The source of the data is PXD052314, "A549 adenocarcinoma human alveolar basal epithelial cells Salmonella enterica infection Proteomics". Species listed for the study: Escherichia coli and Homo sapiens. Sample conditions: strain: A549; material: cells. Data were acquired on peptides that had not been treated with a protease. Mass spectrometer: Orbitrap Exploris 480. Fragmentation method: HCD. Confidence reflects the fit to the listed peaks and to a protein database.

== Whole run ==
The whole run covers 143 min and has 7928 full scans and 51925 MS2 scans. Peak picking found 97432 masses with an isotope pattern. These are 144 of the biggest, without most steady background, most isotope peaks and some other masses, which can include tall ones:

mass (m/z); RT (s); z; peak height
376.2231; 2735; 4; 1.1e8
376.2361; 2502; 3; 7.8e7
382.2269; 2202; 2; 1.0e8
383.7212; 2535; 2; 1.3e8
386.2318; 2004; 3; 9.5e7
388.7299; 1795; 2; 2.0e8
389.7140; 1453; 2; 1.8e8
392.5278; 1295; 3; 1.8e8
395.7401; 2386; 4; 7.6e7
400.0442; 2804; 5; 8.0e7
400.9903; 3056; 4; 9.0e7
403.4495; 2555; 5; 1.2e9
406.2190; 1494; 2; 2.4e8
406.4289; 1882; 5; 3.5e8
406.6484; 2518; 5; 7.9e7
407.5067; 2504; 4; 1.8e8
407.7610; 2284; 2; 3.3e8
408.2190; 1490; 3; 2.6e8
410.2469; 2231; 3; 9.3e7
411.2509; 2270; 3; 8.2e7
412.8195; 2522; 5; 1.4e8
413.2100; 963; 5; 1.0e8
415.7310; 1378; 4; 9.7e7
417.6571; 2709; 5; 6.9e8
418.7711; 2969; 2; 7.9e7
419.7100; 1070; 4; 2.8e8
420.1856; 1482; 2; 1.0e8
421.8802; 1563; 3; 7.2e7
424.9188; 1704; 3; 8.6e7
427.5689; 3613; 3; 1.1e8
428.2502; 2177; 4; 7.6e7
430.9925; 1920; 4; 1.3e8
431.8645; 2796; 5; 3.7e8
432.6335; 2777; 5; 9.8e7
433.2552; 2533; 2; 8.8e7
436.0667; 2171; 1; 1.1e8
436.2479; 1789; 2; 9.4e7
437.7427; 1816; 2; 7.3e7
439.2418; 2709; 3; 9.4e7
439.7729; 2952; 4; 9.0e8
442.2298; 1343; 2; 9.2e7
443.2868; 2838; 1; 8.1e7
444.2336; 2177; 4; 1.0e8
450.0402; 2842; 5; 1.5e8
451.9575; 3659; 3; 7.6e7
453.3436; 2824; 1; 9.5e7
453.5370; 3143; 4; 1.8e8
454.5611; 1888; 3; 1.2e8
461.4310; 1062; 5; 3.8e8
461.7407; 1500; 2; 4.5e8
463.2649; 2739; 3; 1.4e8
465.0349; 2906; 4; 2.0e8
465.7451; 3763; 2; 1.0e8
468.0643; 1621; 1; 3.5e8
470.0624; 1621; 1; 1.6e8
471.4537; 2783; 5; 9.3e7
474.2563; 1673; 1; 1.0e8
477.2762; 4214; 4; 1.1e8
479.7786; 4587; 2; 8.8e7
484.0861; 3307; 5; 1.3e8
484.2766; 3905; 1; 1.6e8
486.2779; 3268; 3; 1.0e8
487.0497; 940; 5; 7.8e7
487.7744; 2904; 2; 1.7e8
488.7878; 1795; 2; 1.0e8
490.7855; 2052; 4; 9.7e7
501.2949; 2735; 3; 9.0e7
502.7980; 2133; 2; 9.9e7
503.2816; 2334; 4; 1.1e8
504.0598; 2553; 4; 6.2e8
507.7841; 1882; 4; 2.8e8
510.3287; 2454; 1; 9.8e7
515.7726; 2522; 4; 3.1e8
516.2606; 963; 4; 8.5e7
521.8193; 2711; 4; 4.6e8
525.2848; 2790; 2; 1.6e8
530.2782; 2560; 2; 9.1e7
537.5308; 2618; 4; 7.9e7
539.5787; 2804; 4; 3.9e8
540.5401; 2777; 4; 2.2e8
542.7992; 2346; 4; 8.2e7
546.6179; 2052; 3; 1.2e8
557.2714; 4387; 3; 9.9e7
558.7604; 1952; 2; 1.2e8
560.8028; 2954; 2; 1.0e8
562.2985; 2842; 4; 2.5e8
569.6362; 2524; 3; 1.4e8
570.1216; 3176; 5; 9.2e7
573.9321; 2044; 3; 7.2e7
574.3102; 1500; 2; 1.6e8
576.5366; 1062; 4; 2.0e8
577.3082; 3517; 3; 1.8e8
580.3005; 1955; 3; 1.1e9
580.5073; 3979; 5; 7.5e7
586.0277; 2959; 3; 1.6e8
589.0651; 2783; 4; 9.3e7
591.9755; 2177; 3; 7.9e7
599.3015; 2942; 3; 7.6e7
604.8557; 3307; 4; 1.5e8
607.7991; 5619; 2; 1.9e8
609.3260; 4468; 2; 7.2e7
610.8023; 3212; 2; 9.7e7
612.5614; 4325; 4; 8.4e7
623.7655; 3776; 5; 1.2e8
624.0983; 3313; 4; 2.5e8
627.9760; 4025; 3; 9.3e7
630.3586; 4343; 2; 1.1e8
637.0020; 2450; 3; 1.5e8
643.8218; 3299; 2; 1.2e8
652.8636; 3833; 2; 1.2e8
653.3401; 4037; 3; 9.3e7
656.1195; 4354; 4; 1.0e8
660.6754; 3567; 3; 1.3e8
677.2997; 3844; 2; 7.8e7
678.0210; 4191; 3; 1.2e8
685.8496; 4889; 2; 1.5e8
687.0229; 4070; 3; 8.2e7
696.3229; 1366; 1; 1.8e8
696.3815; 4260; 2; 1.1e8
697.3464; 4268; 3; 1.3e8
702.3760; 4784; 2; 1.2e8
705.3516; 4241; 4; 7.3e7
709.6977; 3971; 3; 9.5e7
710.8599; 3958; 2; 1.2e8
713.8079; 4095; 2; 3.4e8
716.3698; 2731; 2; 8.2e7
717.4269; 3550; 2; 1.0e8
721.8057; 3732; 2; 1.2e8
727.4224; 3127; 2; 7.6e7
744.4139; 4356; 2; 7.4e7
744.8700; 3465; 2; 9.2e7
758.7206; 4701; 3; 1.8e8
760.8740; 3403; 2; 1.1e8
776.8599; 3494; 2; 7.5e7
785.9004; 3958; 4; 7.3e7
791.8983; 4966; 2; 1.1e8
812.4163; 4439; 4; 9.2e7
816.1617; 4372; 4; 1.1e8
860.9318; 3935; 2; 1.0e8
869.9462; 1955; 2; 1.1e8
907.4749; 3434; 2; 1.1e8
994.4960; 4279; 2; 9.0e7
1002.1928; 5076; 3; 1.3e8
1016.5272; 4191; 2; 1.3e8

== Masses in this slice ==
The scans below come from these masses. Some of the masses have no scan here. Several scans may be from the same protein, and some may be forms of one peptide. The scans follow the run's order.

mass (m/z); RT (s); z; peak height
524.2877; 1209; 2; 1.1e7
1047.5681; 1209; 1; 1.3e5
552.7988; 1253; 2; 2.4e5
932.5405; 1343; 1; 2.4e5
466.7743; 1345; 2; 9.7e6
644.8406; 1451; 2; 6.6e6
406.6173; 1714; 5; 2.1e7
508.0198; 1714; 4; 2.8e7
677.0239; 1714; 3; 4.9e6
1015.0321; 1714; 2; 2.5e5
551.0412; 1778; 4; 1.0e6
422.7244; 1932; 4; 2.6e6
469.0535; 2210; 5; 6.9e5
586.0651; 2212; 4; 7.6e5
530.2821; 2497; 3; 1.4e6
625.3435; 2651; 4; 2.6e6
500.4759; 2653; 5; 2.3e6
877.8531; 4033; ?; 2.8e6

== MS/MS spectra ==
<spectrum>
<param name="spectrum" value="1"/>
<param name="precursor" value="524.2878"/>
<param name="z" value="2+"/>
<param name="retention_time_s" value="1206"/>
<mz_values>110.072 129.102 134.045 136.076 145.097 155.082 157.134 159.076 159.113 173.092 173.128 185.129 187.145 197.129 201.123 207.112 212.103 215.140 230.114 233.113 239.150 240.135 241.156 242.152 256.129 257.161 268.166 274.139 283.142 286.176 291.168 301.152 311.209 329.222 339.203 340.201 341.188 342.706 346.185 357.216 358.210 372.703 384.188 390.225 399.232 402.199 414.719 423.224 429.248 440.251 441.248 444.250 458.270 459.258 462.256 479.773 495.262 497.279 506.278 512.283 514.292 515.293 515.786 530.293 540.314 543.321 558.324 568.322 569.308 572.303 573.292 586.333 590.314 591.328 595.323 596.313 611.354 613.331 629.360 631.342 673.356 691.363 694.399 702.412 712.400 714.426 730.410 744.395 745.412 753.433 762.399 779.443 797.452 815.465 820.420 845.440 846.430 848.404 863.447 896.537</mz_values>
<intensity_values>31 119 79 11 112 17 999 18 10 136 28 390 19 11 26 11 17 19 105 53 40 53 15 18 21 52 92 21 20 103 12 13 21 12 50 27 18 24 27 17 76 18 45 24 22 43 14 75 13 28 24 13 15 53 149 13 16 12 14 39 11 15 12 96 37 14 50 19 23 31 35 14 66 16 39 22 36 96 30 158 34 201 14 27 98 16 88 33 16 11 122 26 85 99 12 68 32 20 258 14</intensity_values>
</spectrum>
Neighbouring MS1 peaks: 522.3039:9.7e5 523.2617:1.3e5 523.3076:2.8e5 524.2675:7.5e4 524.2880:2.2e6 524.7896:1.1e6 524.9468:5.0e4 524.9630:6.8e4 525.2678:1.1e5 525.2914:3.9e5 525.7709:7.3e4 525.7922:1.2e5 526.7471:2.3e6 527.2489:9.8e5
What it could be:
1. AITATQKTVD, 99%
From: Glyceraldehyde-3-phosphate dehydrogenase (GAPDH, P04406)
Annotated peaks:
134.045,y1
145.097,internal-TA-CO
155.082,internal-TA-H2O
157.134,a2
173.092,internal-TA
173.128,internal-TV-CO
185.129,b2
187.145,internal-IT-CO
197.129,internal-IT-H2O
201.123,internal-TV
212.103,internal-TQ-H2O
215.140,internal-IT
230.114,internal-TQ
233.113,y2
256.129,internal-TAT-H2O
257.161,internal-QK
268.166,b3-H2O
274.139,internal-TAT
283.142,internal-ATQ-H2O
286.176,b3
301.152,internal-ATQ
339.203,b4-H2O
340.201,internal-TQK-H2O
346.185,y6++
357.216,b4
358.210,internal-TQK
399.232,b8-H2O++
402.199,internal-TATQ
423.224,y8-H2O++
429.248,internal-ATQK
440.251,b5-H2O
444.250,y4-H2O
459.258,internal-TQKT
462.256,y4
572.303,y5-H2O
573.292,y5-NH3
590.314,y5
673.356,y6-H2O
691.363,y6
744.395,y7-H2O
762.399,y7
797.452,b8-H2O
815.465,b8
845.440,y8-H2O
863.447,y8

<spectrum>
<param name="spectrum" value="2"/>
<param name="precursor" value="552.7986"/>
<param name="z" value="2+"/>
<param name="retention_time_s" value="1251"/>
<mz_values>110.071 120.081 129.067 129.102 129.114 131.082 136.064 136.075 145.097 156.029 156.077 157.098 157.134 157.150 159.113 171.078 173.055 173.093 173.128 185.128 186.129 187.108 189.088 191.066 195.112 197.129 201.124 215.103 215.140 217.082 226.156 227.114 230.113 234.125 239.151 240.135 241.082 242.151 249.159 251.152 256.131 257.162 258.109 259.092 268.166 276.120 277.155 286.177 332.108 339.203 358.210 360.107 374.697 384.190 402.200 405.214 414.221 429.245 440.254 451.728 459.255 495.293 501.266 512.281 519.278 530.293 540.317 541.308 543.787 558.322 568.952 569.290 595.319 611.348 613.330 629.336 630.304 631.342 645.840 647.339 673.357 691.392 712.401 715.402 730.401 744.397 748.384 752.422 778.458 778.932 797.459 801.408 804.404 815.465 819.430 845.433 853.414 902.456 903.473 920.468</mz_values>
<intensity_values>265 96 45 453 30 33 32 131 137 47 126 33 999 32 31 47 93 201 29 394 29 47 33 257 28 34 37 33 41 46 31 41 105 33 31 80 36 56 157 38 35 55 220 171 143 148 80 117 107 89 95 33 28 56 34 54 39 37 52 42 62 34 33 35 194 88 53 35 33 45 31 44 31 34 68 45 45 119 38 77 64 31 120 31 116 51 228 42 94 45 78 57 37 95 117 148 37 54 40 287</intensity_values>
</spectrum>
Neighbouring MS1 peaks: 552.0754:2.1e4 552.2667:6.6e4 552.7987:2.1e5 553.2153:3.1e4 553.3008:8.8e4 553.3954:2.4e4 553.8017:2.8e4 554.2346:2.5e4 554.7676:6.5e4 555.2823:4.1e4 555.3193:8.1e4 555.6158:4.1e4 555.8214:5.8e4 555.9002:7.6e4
Relative to scan 1, this peptide measures about 57.02 Da heavier. Shared peaks include that scan's b2, b3 and b8. Moved by the same mass, divided by the ion's charge: scan 1's y1 to 191.066 (y2 here), y4 to 519.278 (y5 here), y5 to 647.339 (y6 here), y6 to 748.384 (y7 here), y6++ to 374.697 (y7++ here).
What it could be:
1. AITATQKTVDG, 99%
From: Glyceraldehyde-3-phosphate dehydrogenase (GAPDH, P04406)
Annotated peaks:
157.134,a2
173.055,y2-H2O
185.128,b2
191.066,y2
268.166,b3-H2O
286.177,b3
339.203,b4-H2O
358.210,internal-TQK
374.697,y7++
402.200,internal-TATQ
429.245,internal-ATQK
440.254,b5-H2O
451.728,y9-H2O++
459.255,internal-TQKT
501.266,y5-H2O
519.278,y5
543.787,prec-H2O++
569.290,b6-NH3
629.336,y6-H2O
630.304,y6-NH3
647.339,y6
748.384,y7
797.459,b8-H2O
801.408,y8-H2O
815.465,b8
819.430,y8
902.456,y9-H2O
920.468,y9

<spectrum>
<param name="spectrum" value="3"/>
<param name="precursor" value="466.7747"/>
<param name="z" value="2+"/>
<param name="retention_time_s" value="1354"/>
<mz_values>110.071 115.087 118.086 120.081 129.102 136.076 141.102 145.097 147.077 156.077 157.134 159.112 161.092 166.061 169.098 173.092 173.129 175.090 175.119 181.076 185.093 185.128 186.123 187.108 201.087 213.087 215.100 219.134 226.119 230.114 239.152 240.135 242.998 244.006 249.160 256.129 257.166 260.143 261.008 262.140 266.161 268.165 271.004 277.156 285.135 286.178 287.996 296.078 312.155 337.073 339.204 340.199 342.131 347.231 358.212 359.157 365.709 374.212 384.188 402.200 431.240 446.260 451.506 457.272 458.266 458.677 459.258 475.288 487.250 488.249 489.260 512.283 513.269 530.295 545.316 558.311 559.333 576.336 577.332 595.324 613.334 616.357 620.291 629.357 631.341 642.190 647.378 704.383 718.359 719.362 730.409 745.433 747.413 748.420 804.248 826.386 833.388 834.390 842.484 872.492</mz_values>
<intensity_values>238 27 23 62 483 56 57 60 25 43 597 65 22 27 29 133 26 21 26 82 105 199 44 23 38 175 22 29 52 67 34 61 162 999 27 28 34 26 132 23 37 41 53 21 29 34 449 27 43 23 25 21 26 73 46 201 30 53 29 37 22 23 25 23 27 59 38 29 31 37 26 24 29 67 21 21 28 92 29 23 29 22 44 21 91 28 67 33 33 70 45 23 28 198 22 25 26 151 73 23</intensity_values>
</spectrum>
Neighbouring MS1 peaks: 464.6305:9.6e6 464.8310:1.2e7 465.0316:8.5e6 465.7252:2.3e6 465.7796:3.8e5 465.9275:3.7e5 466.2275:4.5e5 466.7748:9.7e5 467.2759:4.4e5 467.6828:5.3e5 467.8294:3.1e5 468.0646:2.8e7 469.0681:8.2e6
Relative to scan 1, the neutral mass is about 115.03 Da lighter. Shared peaks include scan 1's b2 and b3. Moved by the same mass: that scan's y2 to 118.086 (y1 here), y4 to 347.231 (y3 here), y5 to 475.288 (y4 here), y6 to 576.336 (y5 here), y7 to 647.378 (y6 here).
What it could be:
1. AITATQKTV, 99%
From: Glyceraldehyde-3-phosphate dehydrogenase (GAPDH, P04406)
Annotated peaks:
118.086,y1
157.134,a2
185.128,b2
219.134,y2
268.165,b3-H2O
286.178,b3
339.204,b4-H2O
340.199,internal-TQK-H2O
347.231,y3
358.212,internal-TQK
365.709,y7-H2O++
402.200,internal-TATQ
457.272,y4-H2O
458.266,b5
459.258,internal-TQKT
475.288,y4
576.336,y5
629.357,y6-H2O
647.378,y6
730.409,y7-H2O
748.420,y7

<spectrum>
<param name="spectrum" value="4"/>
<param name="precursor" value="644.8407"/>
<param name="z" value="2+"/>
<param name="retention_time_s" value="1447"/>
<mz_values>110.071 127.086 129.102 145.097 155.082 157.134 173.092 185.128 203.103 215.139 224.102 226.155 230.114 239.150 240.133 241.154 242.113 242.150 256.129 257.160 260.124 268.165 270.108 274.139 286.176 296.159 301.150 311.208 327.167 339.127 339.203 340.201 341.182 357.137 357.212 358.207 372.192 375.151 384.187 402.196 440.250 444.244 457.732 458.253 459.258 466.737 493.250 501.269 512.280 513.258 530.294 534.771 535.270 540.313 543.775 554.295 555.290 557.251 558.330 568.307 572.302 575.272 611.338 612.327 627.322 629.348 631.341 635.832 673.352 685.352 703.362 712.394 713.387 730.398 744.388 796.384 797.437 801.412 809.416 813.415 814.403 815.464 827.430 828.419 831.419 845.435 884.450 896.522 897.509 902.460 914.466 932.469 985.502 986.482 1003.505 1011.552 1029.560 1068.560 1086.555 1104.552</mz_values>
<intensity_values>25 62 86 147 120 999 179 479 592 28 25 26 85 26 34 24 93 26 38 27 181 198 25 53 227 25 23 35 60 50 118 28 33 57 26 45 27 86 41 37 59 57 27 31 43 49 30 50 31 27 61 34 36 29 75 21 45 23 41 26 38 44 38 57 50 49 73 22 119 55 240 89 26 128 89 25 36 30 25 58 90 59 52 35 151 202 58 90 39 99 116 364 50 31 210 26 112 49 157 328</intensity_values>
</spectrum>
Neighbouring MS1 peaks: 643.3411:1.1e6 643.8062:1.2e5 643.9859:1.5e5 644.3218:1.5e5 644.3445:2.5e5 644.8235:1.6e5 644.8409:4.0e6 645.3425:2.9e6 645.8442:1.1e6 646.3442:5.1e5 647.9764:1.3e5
Relative to scan 2, this peptide measures about 184.08 Da heavier. The peaks in common include scan 2's b2, b3 and b8. Shifted by that mass, divided by the ion's charge: scan 2's y2 to 375.151 (y4 here), y5 to 703.362 (y7 here), y6 to 831.419 (y8 here), y7 to 932.469 (y9 here), y7++ to 466.737 (y9++ here).
What it could be:
1. AITATQKTVDGPS, 99%
From: Glyceraldehyde-3-phosphate dehydrogenase (GAPDH, P04406)
Annotated peaks:
127.086,internal-GP-CO
145.097,internal-TA-CO
155.082,internal-GP
157.134,a2
173.092,internal-TA
185.128,b2
203.103,y2
215.139,internal-IT
230.114,internal-TQ
242.113,y3-H2O
256.129,internal-TAT-H2O
257.160,internal-QK
260.124,y3
268.165,b3-H2O
270.108,internal-DGP
274.139,internal-TAT
286.176,b3
301.150,internal-ATQ
339.203,b4-H2O
340.201,internal-TQK-H2O
357.137,y4-H2O
357.212,b4
358.207,internal-TQK
375.151,y4
402.196,internal-TATQ
440.250,b5-H2O
444.244,internal-KTVD
457.732,y9-H2O++
459.258,internal-TQKT
466.737,y9++
493.250,y10-H2O++
543.775,y11-H2O++
557.251,y6-H2O
568.307,b6-H2O
575.272,y6
635.832,prec-H2O++
685.352,y7-H2O
703.362,y7
813.415,y8-H2O
815.464,b8
831.419,y8
896.522,b9-H2O
897.509,b9-NH3
914.466,y9-H2O
932.469,y9
985.502,y10-H2O
986.482,y10-NH3
1003.505,y10
1011.552,b10-H2O
1029.560,b10
1068.560,b11-H2O
1104.552,y11

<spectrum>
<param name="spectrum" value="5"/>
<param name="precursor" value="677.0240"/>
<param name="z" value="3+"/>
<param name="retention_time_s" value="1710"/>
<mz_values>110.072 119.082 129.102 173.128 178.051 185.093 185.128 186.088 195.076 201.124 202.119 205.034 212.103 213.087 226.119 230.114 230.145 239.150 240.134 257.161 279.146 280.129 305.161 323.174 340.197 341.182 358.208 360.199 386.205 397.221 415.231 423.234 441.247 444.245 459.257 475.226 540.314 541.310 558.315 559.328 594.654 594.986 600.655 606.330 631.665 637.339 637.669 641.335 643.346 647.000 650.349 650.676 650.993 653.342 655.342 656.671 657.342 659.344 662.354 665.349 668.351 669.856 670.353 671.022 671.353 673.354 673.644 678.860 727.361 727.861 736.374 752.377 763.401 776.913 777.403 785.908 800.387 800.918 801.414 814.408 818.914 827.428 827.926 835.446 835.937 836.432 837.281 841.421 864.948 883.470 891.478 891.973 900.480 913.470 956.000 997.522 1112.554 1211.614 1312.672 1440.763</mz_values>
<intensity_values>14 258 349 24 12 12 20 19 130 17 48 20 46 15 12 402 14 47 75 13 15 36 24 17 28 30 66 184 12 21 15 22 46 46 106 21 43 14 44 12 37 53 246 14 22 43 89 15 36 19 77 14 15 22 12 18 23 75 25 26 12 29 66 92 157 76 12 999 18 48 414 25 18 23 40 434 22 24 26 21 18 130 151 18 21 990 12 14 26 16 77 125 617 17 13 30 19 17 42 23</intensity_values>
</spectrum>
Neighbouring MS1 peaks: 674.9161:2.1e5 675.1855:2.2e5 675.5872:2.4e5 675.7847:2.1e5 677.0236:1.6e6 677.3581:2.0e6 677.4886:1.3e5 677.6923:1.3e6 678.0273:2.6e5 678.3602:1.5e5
What it could be:
1. TQKTVDGPSGKLWRDGRGA, 99%
From: Glyceraldehyde-3-phosphate dehydrogenase (GAPDH, P04406)
Annotated peaks:
173.128,internal-TV-CO
185.093,internal-PS
201.124,internal-TV
202.119,a2
212.103,b2-H2O
213.087,b2-NH3
230.114,b2
257.161,internal-QK
340.197,b3-H2O
341.182,b3-NH3
358.208,b3
360.199,y4
441.247,b4-H2O
444.245,internal-KTVD
459.257,b4
475.226,y5
540.314,b5-H2O
600.655,y17+++
643.346,y18+++
650.349,y12++
655.342,b6-H2O
669.856,y13-H2O++
670.353,y13-NH3++
671.022,prec-H2O+++
671.353,prec-NH3+++
673.354,b6
678.860,y13++
727.861,y14-NH3++
736.374,y14++
785.908,y15++
800.387,y7-NH3
827.428,b8
827.926,y16-NH3++
836.432,y16++
891.478,y17-H2O++
891.973,y17-NH3++
900.480,y17++
913.470,y8-NH3
956.000,y18-NH3++

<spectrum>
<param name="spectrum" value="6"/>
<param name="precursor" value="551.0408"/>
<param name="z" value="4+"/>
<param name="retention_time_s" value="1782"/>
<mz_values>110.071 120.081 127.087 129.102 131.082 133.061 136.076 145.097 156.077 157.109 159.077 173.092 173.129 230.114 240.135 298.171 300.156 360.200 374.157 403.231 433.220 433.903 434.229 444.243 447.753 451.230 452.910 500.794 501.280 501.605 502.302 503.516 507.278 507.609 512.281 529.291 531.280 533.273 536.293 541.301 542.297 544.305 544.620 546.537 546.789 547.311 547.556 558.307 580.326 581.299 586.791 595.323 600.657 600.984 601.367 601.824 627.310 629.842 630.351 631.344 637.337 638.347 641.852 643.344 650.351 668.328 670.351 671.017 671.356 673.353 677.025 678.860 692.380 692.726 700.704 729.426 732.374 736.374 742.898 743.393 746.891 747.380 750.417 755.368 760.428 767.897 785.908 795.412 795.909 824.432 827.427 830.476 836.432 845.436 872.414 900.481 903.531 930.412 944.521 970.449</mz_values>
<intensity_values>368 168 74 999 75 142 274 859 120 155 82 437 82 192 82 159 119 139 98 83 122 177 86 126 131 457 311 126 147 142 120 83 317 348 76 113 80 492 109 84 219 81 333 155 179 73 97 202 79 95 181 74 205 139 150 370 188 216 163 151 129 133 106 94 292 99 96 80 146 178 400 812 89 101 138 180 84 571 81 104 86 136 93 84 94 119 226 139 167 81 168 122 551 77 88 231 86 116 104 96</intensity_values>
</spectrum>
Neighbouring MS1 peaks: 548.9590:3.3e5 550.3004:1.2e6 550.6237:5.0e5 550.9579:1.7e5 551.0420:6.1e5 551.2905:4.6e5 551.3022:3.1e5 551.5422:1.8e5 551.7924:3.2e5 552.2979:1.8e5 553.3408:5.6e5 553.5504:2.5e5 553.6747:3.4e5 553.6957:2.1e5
Compared with scan 5, the neutral mass is about 172.08 Da heavier. The peaks in common include scan 5's y4, y12++, y13++, y14++, y16++, y17++, y17+++ and y18+++. Moved by the same mass: that scan's b4 to 631.344 (b6 here), b6 to 845.436 (b8 here).
What it could be:
1. TATQKTVDGPSGKLWRDGRGA, 99%
From: Glyceraldehyde-3-phosphate dehydrogenase (GAPDH, P04406)
Annotated peaks:
145.097,a2
173.092,b2
360.200,y4
433.903,y12+++
444.243,internal-KTVD
452.910,y13+++
512.281,b5-H2O
546.537,prec-H2O++++
546.789,prec-NH3++++
558.307,y10++
600.657,y17+++
601.824,y11++
631.344,b6
643.344,y18+++
650.351,y12++
670.351,y13-NH3++
677.025,y19+++
678.860,y13++
700.704,y20+++
736.374,y14++
827.427,b8-H2O
836.432,y16++
845.436,b8
900.481,y17++

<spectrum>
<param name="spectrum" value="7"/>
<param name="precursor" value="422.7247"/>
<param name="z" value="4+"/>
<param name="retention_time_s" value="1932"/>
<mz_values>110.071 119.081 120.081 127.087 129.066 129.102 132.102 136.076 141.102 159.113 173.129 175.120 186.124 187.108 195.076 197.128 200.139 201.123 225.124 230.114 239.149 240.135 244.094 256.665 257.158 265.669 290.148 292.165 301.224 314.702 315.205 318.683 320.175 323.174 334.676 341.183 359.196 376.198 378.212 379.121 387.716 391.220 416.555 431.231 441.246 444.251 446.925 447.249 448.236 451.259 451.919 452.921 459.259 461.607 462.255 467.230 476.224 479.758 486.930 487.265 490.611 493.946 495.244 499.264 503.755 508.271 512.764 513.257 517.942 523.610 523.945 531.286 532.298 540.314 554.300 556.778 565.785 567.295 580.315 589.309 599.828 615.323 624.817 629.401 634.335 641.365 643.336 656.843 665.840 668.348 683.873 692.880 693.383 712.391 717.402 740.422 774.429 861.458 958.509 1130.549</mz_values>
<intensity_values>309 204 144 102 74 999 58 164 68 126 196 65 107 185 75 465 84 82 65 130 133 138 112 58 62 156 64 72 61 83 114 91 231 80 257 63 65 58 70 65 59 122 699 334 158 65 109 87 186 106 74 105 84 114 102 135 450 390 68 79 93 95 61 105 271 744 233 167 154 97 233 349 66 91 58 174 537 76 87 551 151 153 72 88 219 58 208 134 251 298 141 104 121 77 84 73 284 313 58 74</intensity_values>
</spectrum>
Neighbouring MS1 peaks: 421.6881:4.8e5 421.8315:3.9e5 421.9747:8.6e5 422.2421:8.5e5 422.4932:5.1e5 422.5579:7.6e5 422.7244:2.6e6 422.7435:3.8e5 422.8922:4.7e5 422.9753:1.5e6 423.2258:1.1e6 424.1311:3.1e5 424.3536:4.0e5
Relative to scan 5, the neutral mass is about 341.18 Da lighter. The peaks in common include scan 5's b2 and b4. Moved by the same mass, divided by the ion's charge: that scan's y12++ to 479.758 (y8++ here), y13++ to 508.271 (y9++ here), y14++ to 565.785 (y10++ here), y15++ to 615.323 (y11++ here), y16++ to 665.840 (y12++ here).
What it could be:
1. TQKTVDGPSGKLWRD, 99%
From: Glyceraldehyde-3-phosphate dehydrogenase (GAPDH, P04406)
Annotated peaks:
230.114,b2
290.148,y2
320.175,y8+++
341.183,b3-NH3
387.716,y6++
431.231,y7++
441.246,b4-H2O
459.259,b4
476.224,y3
479.758,y8++
486.930,y13+++
487.265,y13+++ isotope
499.264,y9-H2O++
508.271,y9++
540.314,b5-H2O
556.778,y10-H2O++
565.785,y10++
589.309,y4
615.323,y11++
656.843,y12-H2O++
665.840,y12++
717.402,y5
774.429,y6
861.458,y7
958.509,y8
1130.549,y10

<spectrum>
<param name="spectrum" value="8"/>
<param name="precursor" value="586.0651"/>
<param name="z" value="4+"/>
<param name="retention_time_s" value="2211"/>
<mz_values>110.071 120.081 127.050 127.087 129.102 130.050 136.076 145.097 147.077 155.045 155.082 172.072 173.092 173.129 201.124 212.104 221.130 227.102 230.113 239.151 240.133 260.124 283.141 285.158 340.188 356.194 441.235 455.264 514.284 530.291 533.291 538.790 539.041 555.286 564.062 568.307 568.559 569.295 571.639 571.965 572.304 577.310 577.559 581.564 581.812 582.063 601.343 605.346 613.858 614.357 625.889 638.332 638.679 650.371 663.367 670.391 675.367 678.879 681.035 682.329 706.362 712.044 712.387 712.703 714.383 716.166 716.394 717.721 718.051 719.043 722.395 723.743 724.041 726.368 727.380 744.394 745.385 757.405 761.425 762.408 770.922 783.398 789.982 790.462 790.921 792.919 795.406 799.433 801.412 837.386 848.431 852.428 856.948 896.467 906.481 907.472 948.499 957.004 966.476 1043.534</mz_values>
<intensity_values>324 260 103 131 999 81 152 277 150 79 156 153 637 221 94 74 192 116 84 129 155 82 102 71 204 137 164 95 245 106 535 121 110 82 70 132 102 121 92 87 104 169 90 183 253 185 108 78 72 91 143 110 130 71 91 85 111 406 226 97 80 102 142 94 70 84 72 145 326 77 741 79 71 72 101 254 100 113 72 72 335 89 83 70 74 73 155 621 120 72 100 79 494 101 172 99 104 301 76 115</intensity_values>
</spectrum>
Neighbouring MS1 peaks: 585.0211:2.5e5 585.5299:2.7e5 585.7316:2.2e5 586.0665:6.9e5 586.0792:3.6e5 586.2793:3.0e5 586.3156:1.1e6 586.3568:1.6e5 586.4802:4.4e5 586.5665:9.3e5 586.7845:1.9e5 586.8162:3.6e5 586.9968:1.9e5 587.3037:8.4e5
What it could be:
1. ATQKTVDGPSGKLWRDGRGALQ, 99%
From: Glyceraldehyde-3-phosphate dehydrogenase (GAPDH, P04406)
Annotated peaks:
130.050,y1-NH3
145.097,a2
147.077,y1
155.082,b2-H2O
173.092,b2
173.129,internal-TV-CO
201.124,internal-TV
212.104,internal-TQ-H2O
230.113,internal-TQ
283.141,b3-H2O
514.284,y14+++
530.291,b5
533.291,y15+++
568.307,y21++++
568.559,y21++++ isotope
571.639,y16+++
577.310,y10-H2O++
581.564,prec-H2O++++
581.812,prec-NH3++++
582.063,prec-NH3++++ isotope
601.343,y6
650.371,y11++
678.879,y12++
681.035,y19+++
716.394,a7
722.395,y13++
744.394,b7
757.405,y21+++
762.408,y14-NH3++
770.922,y14++
783.398,b8-H2O
790.921,y15-NH3++
799.433,y15++
801.412,b8
848.431,y16-NH3++
856.948,y16++
906.481,y17++
948.499,y18-NH3++
957.004,y18++

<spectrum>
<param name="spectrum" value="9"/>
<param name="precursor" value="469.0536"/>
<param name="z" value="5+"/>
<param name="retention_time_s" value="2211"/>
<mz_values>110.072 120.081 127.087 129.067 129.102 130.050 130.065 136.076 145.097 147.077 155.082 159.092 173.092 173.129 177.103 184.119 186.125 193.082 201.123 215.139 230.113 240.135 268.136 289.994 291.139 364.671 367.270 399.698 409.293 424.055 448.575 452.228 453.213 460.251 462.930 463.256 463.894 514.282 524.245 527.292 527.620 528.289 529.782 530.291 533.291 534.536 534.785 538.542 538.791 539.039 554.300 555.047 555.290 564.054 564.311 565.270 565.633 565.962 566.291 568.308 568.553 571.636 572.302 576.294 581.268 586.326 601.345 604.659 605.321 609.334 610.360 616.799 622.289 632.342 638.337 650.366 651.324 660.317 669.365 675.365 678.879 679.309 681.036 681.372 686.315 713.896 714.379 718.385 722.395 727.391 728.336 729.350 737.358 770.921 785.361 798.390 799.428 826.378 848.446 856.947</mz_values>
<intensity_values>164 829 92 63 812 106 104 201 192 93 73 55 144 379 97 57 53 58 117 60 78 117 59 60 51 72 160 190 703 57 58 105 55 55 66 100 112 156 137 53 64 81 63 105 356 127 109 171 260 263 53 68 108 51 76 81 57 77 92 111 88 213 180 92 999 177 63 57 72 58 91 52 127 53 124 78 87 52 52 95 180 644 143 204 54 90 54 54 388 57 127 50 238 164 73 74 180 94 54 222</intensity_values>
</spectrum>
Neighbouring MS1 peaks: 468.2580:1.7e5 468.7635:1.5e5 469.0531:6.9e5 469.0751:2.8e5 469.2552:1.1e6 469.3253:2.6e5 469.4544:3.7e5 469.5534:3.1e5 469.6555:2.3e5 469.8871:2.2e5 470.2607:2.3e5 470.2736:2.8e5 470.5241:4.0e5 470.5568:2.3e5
The same neutral mass as scan 8, at another charge and at about the same time. The peaks in common include scan 8's y13++, y14++, y14+++, y15++, y15+++, y16++, y16+++ and y19+++.
What it could be:
1. ATQKTVDGPSGKLWRDGRGALQ, 99%
From: Glyceraldehyde-3-phosphate dehydrogenase (GAPDH, P04406)
Annotated peaks:
129.067,y1-H2O
130.050,y1-NH3
145.097,a2
147.077,y1
155.082,b2-H2O
159.092,imm W
173.092,b2
514.282,y14+++
527.292,y5-NH3
529.782,y9++
530.291,b5
533.291,y15+++
571.636,y16+++
586.326,y10++
601.345,y6
604.659,y17+++
638.337,y18+++
650.366,y11++
678.879,y12++
681.036,y19+++
681.372,y19+++ isotope
722.395,y13++
770.921,y14++
799.428,y15++
848.446,y16-NH3++
856.947,y16++

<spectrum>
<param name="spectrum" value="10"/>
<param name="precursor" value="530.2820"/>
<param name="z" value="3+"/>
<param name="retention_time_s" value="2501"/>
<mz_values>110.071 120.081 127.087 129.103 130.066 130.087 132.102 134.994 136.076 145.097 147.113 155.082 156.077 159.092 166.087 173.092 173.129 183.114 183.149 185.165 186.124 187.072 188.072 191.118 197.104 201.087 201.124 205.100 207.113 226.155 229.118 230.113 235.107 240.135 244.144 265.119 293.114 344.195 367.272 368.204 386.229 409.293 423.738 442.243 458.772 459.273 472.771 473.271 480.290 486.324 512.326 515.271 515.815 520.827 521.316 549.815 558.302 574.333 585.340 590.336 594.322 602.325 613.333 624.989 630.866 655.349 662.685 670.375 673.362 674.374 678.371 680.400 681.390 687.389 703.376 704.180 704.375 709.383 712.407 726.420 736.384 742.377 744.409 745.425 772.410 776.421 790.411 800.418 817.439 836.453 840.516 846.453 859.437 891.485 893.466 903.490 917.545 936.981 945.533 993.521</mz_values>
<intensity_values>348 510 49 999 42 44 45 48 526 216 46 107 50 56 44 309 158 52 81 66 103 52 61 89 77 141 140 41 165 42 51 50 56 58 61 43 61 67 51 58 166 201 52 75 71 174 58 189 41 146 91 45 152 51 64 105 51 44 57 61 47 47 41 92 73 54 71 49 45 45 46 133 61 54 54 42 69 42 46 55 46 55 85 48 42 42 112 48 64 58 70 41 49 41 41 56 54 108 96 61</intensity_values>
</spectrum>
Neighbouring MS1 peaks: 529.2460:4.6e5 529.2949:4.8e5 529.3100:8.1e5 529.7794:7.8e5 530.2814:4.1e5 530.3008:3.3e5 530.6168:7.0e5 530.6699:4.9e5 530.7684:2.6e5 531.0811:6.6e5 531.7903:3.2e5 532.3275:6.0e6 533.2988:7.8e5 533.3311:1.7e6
Compared with scan 6, the neutral mass is about 612.31 Da lighter. The peaks in common include that scan's b2. Moved by the same mass, divided by the ion's charge: scan 6's y12++ to 344.195 (y6++ here), y17++ to 594.322 (y11++ here).
What it could be:
1. TATQKTVDGPSGKLW, 90%
From: Glyceraldehyde-3-phosphate dehydrogenase (GAPDH, P04406)
Annotated peaks:
145.097,a2
155.082,b2-H2O
159.092,imm W
173.092,b2
205.100,y1
344.195,y6++
590.336,y5
594.322,y11++
613.333,b6-H2O
687.389,y6
712.407,b7-H2O
744.409,y7
859.437,y8

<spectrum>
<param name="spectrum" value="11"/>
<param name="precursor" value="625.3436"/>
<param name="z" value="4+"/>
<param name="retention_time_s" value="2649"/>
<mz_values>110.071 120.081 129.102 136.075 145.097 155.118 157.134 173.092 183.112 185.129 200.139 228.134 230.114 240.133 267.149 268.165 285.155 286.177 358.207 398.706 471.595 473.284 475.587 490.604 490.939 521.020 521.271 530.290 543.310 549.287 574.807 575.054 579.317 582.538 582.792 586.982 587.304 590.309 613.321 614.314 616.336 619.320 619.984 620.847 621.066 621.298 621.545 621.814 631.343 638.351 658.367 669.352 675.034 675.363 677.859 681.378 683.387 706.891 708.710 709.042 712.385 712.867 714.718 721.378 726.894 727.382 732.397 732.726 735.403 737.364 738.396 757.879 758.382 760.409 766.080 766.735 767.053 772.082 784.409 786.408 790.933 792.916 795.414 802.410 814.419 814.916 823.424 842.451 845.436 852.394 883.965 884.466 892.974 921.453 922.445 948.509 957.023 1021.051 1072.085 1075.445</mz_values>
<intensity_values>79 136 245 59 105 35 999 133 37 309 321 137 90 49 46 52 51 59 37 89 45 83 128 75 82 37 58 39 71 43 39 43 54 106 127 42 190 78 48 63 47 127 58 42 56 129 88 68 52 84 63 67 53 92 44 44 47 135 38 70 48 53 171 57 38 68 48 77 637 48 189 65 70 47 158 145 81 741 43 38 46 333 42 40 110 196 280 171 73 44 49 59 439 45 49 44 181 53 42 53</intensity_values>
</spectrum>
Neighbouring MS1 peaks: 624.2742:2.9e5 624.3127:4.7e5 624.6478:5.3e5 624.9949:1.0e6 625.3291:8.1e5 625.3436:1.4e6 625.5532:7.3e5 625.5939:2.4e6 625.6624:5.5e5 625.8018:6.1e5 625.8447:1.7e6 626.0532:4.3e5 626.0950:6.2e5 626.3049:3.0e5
What it could be:
1. AITATQKTVDGPSGKLWRDGRGAL, 99%
From: Glyceraldehyde-3-phosphate dehydrogenase (GAPDH, P04406)
Annotated peaks:
145.097,internal-TA-CO
157.134,a2
173.092,internal-TA
185.129,b2
230.114,internal-TQ
268.165,b3-H2O
286.177,b3
358.207,internal-TQK
471.595,y13+++
473.284,y5
490.604,y14+++
490.939,y14+++ isotope
638.351,y18+++
658.367,y12++
706.891,y13++
714.718,y20+++
726.894,y14-NH3++
727.382,y7-NH3
735.403,y14++
738.396,y21+++
766.080,b22+++
772.082,y22+++
784.409,y15-NH3++
792.916,y15++
842.451,y16++
883.965,y17-H2O++
884.466,y17-NH3++
892.974,y17++
948.509,y18-NH3++
957.023,y18++
1021.051,y19++

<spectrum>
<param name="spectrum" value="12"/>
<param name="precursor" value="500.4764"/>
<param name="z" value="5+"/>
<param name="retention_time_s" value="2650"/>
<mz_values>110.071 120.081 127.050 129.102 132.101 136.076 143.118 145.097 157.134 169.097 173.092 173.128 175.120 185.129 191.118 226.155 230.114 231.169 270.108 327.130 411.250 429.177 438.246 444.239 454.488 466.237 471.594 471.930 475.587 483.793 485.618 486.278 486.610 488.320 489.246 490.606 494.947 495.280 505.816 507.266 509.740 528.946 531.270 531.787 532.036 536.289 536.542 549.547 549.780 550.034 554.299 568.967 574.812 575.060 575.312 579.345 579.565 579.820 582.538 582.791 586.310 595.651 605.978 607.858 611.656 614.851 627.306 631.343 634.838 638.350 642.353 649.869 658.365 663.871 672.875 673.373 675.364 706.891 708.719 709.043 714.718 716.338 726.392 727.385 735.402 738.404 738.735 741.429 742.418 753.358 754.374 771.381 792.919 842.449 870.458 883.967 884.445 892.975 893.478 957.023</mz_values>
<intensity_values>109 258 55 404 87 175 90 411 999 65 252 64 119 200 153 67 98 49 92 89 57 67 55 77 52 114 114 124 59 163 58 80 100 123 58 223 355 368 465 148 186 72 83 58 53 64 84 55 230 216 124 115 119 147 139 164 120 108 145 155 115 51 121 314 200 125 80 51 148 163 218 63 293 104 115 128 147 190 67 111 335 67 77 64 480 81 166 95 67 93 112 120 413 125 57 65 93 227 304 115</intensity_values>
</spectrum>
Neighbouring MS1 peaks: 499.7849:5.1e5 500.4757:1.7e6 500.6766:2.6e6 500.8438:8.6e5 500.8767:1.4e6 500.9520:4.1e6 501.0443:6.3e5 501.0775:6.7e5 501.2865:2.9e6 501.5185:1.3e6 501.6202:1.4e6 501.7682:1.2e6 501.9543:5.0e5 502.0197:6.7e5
Same neutral mass as scan 11, in a different charge state and at about the same time. The peaks in common include that scan's y14+++, y15++, y16++, y17++, y18++, y18+++, y20+++ and y21+++.
What it could be:
1. AITATQKTVDGPSGKLWRDGRGAL, 99%
From: Glyceraldehyde-3-phosphate dehydrogenase (GAPDH, P04406)
Annotated peaks:
132.101,y1
157.134,a2
185.129,b2
270.108,internal-DGP
471.594,y13+++
471.930,y13+++ isotope
490.606,y14+++
528.946,y15+++
595.651,y17+++
614.851,y11++
638.350,y18+++
658.365,y12++
706.891,y13++
714.718,y20+++
727.385,y7-NH3
735.402,y14++
738.404,y21+++
738.735,y21+++ isotope
792.919,y15++
842.449,y16++
883.967,y17-H2O++
892.975,y17++
893.478,y17++ isotope
957.023,y18++

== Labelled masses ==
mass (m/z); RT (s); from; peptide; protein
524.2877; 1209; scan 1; AITATQKTVD; GAPDH
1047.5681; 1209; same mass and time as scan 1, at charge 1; AITATQKTVD; GAPDH
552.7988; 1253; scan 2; AITATQKTVDG; GAPDH
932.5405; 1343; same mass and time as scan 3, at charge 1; AITATQKTV; GAPDH
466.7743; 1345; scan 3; AITATQKTV; GAPDH
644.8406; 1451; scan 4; AITATQKTVDGPS; GAPDH
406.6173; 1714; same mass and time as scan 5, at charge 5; TQKTVDGPSGKLWRDGRGA; GAPDH
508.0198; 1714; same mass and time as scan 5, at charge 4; TQKTVDGPSGKLWRDGRGA; GAPDH
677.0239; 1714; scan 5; TQKTVDGPSGKLWRDGRGA; GAPDH
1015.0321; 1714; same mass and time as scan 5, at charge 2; TQKTVDGPSGKLWRDGRGA; GAPDH
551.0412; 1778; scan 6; TATQKTVDGPSGKLWRDGRGA; GAPDH
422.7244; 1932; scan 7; TQKTVDGPSGKLWRD; GAPDH
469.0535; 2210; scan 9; ATQKTVDGPSGKLWRDGRGALQ; GAPDH
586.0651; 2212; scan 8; ATQKTVDGPSGKLWRDGRGALQ; GAPDH
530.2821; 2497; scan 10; TATQKTVDGPSGKLW; GAPDH
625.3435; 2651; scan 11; AITATQKTVDGPSGKLWRDGRGAL; GAPDH
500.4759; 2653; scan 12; AITATQKTVDGPSGKLWRDGRGAL; GAPDH
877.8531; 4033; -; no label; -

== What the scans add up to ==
- Scans 1, 2, 3, 4, 5, 6, 7, 8, 9, 10, 11 and 12: 10 peptides of Glyceraldehyde-3-phosphate dehydrogenase (GAPDH, P04406). These scans cover residues 180-204 of its 335 residues.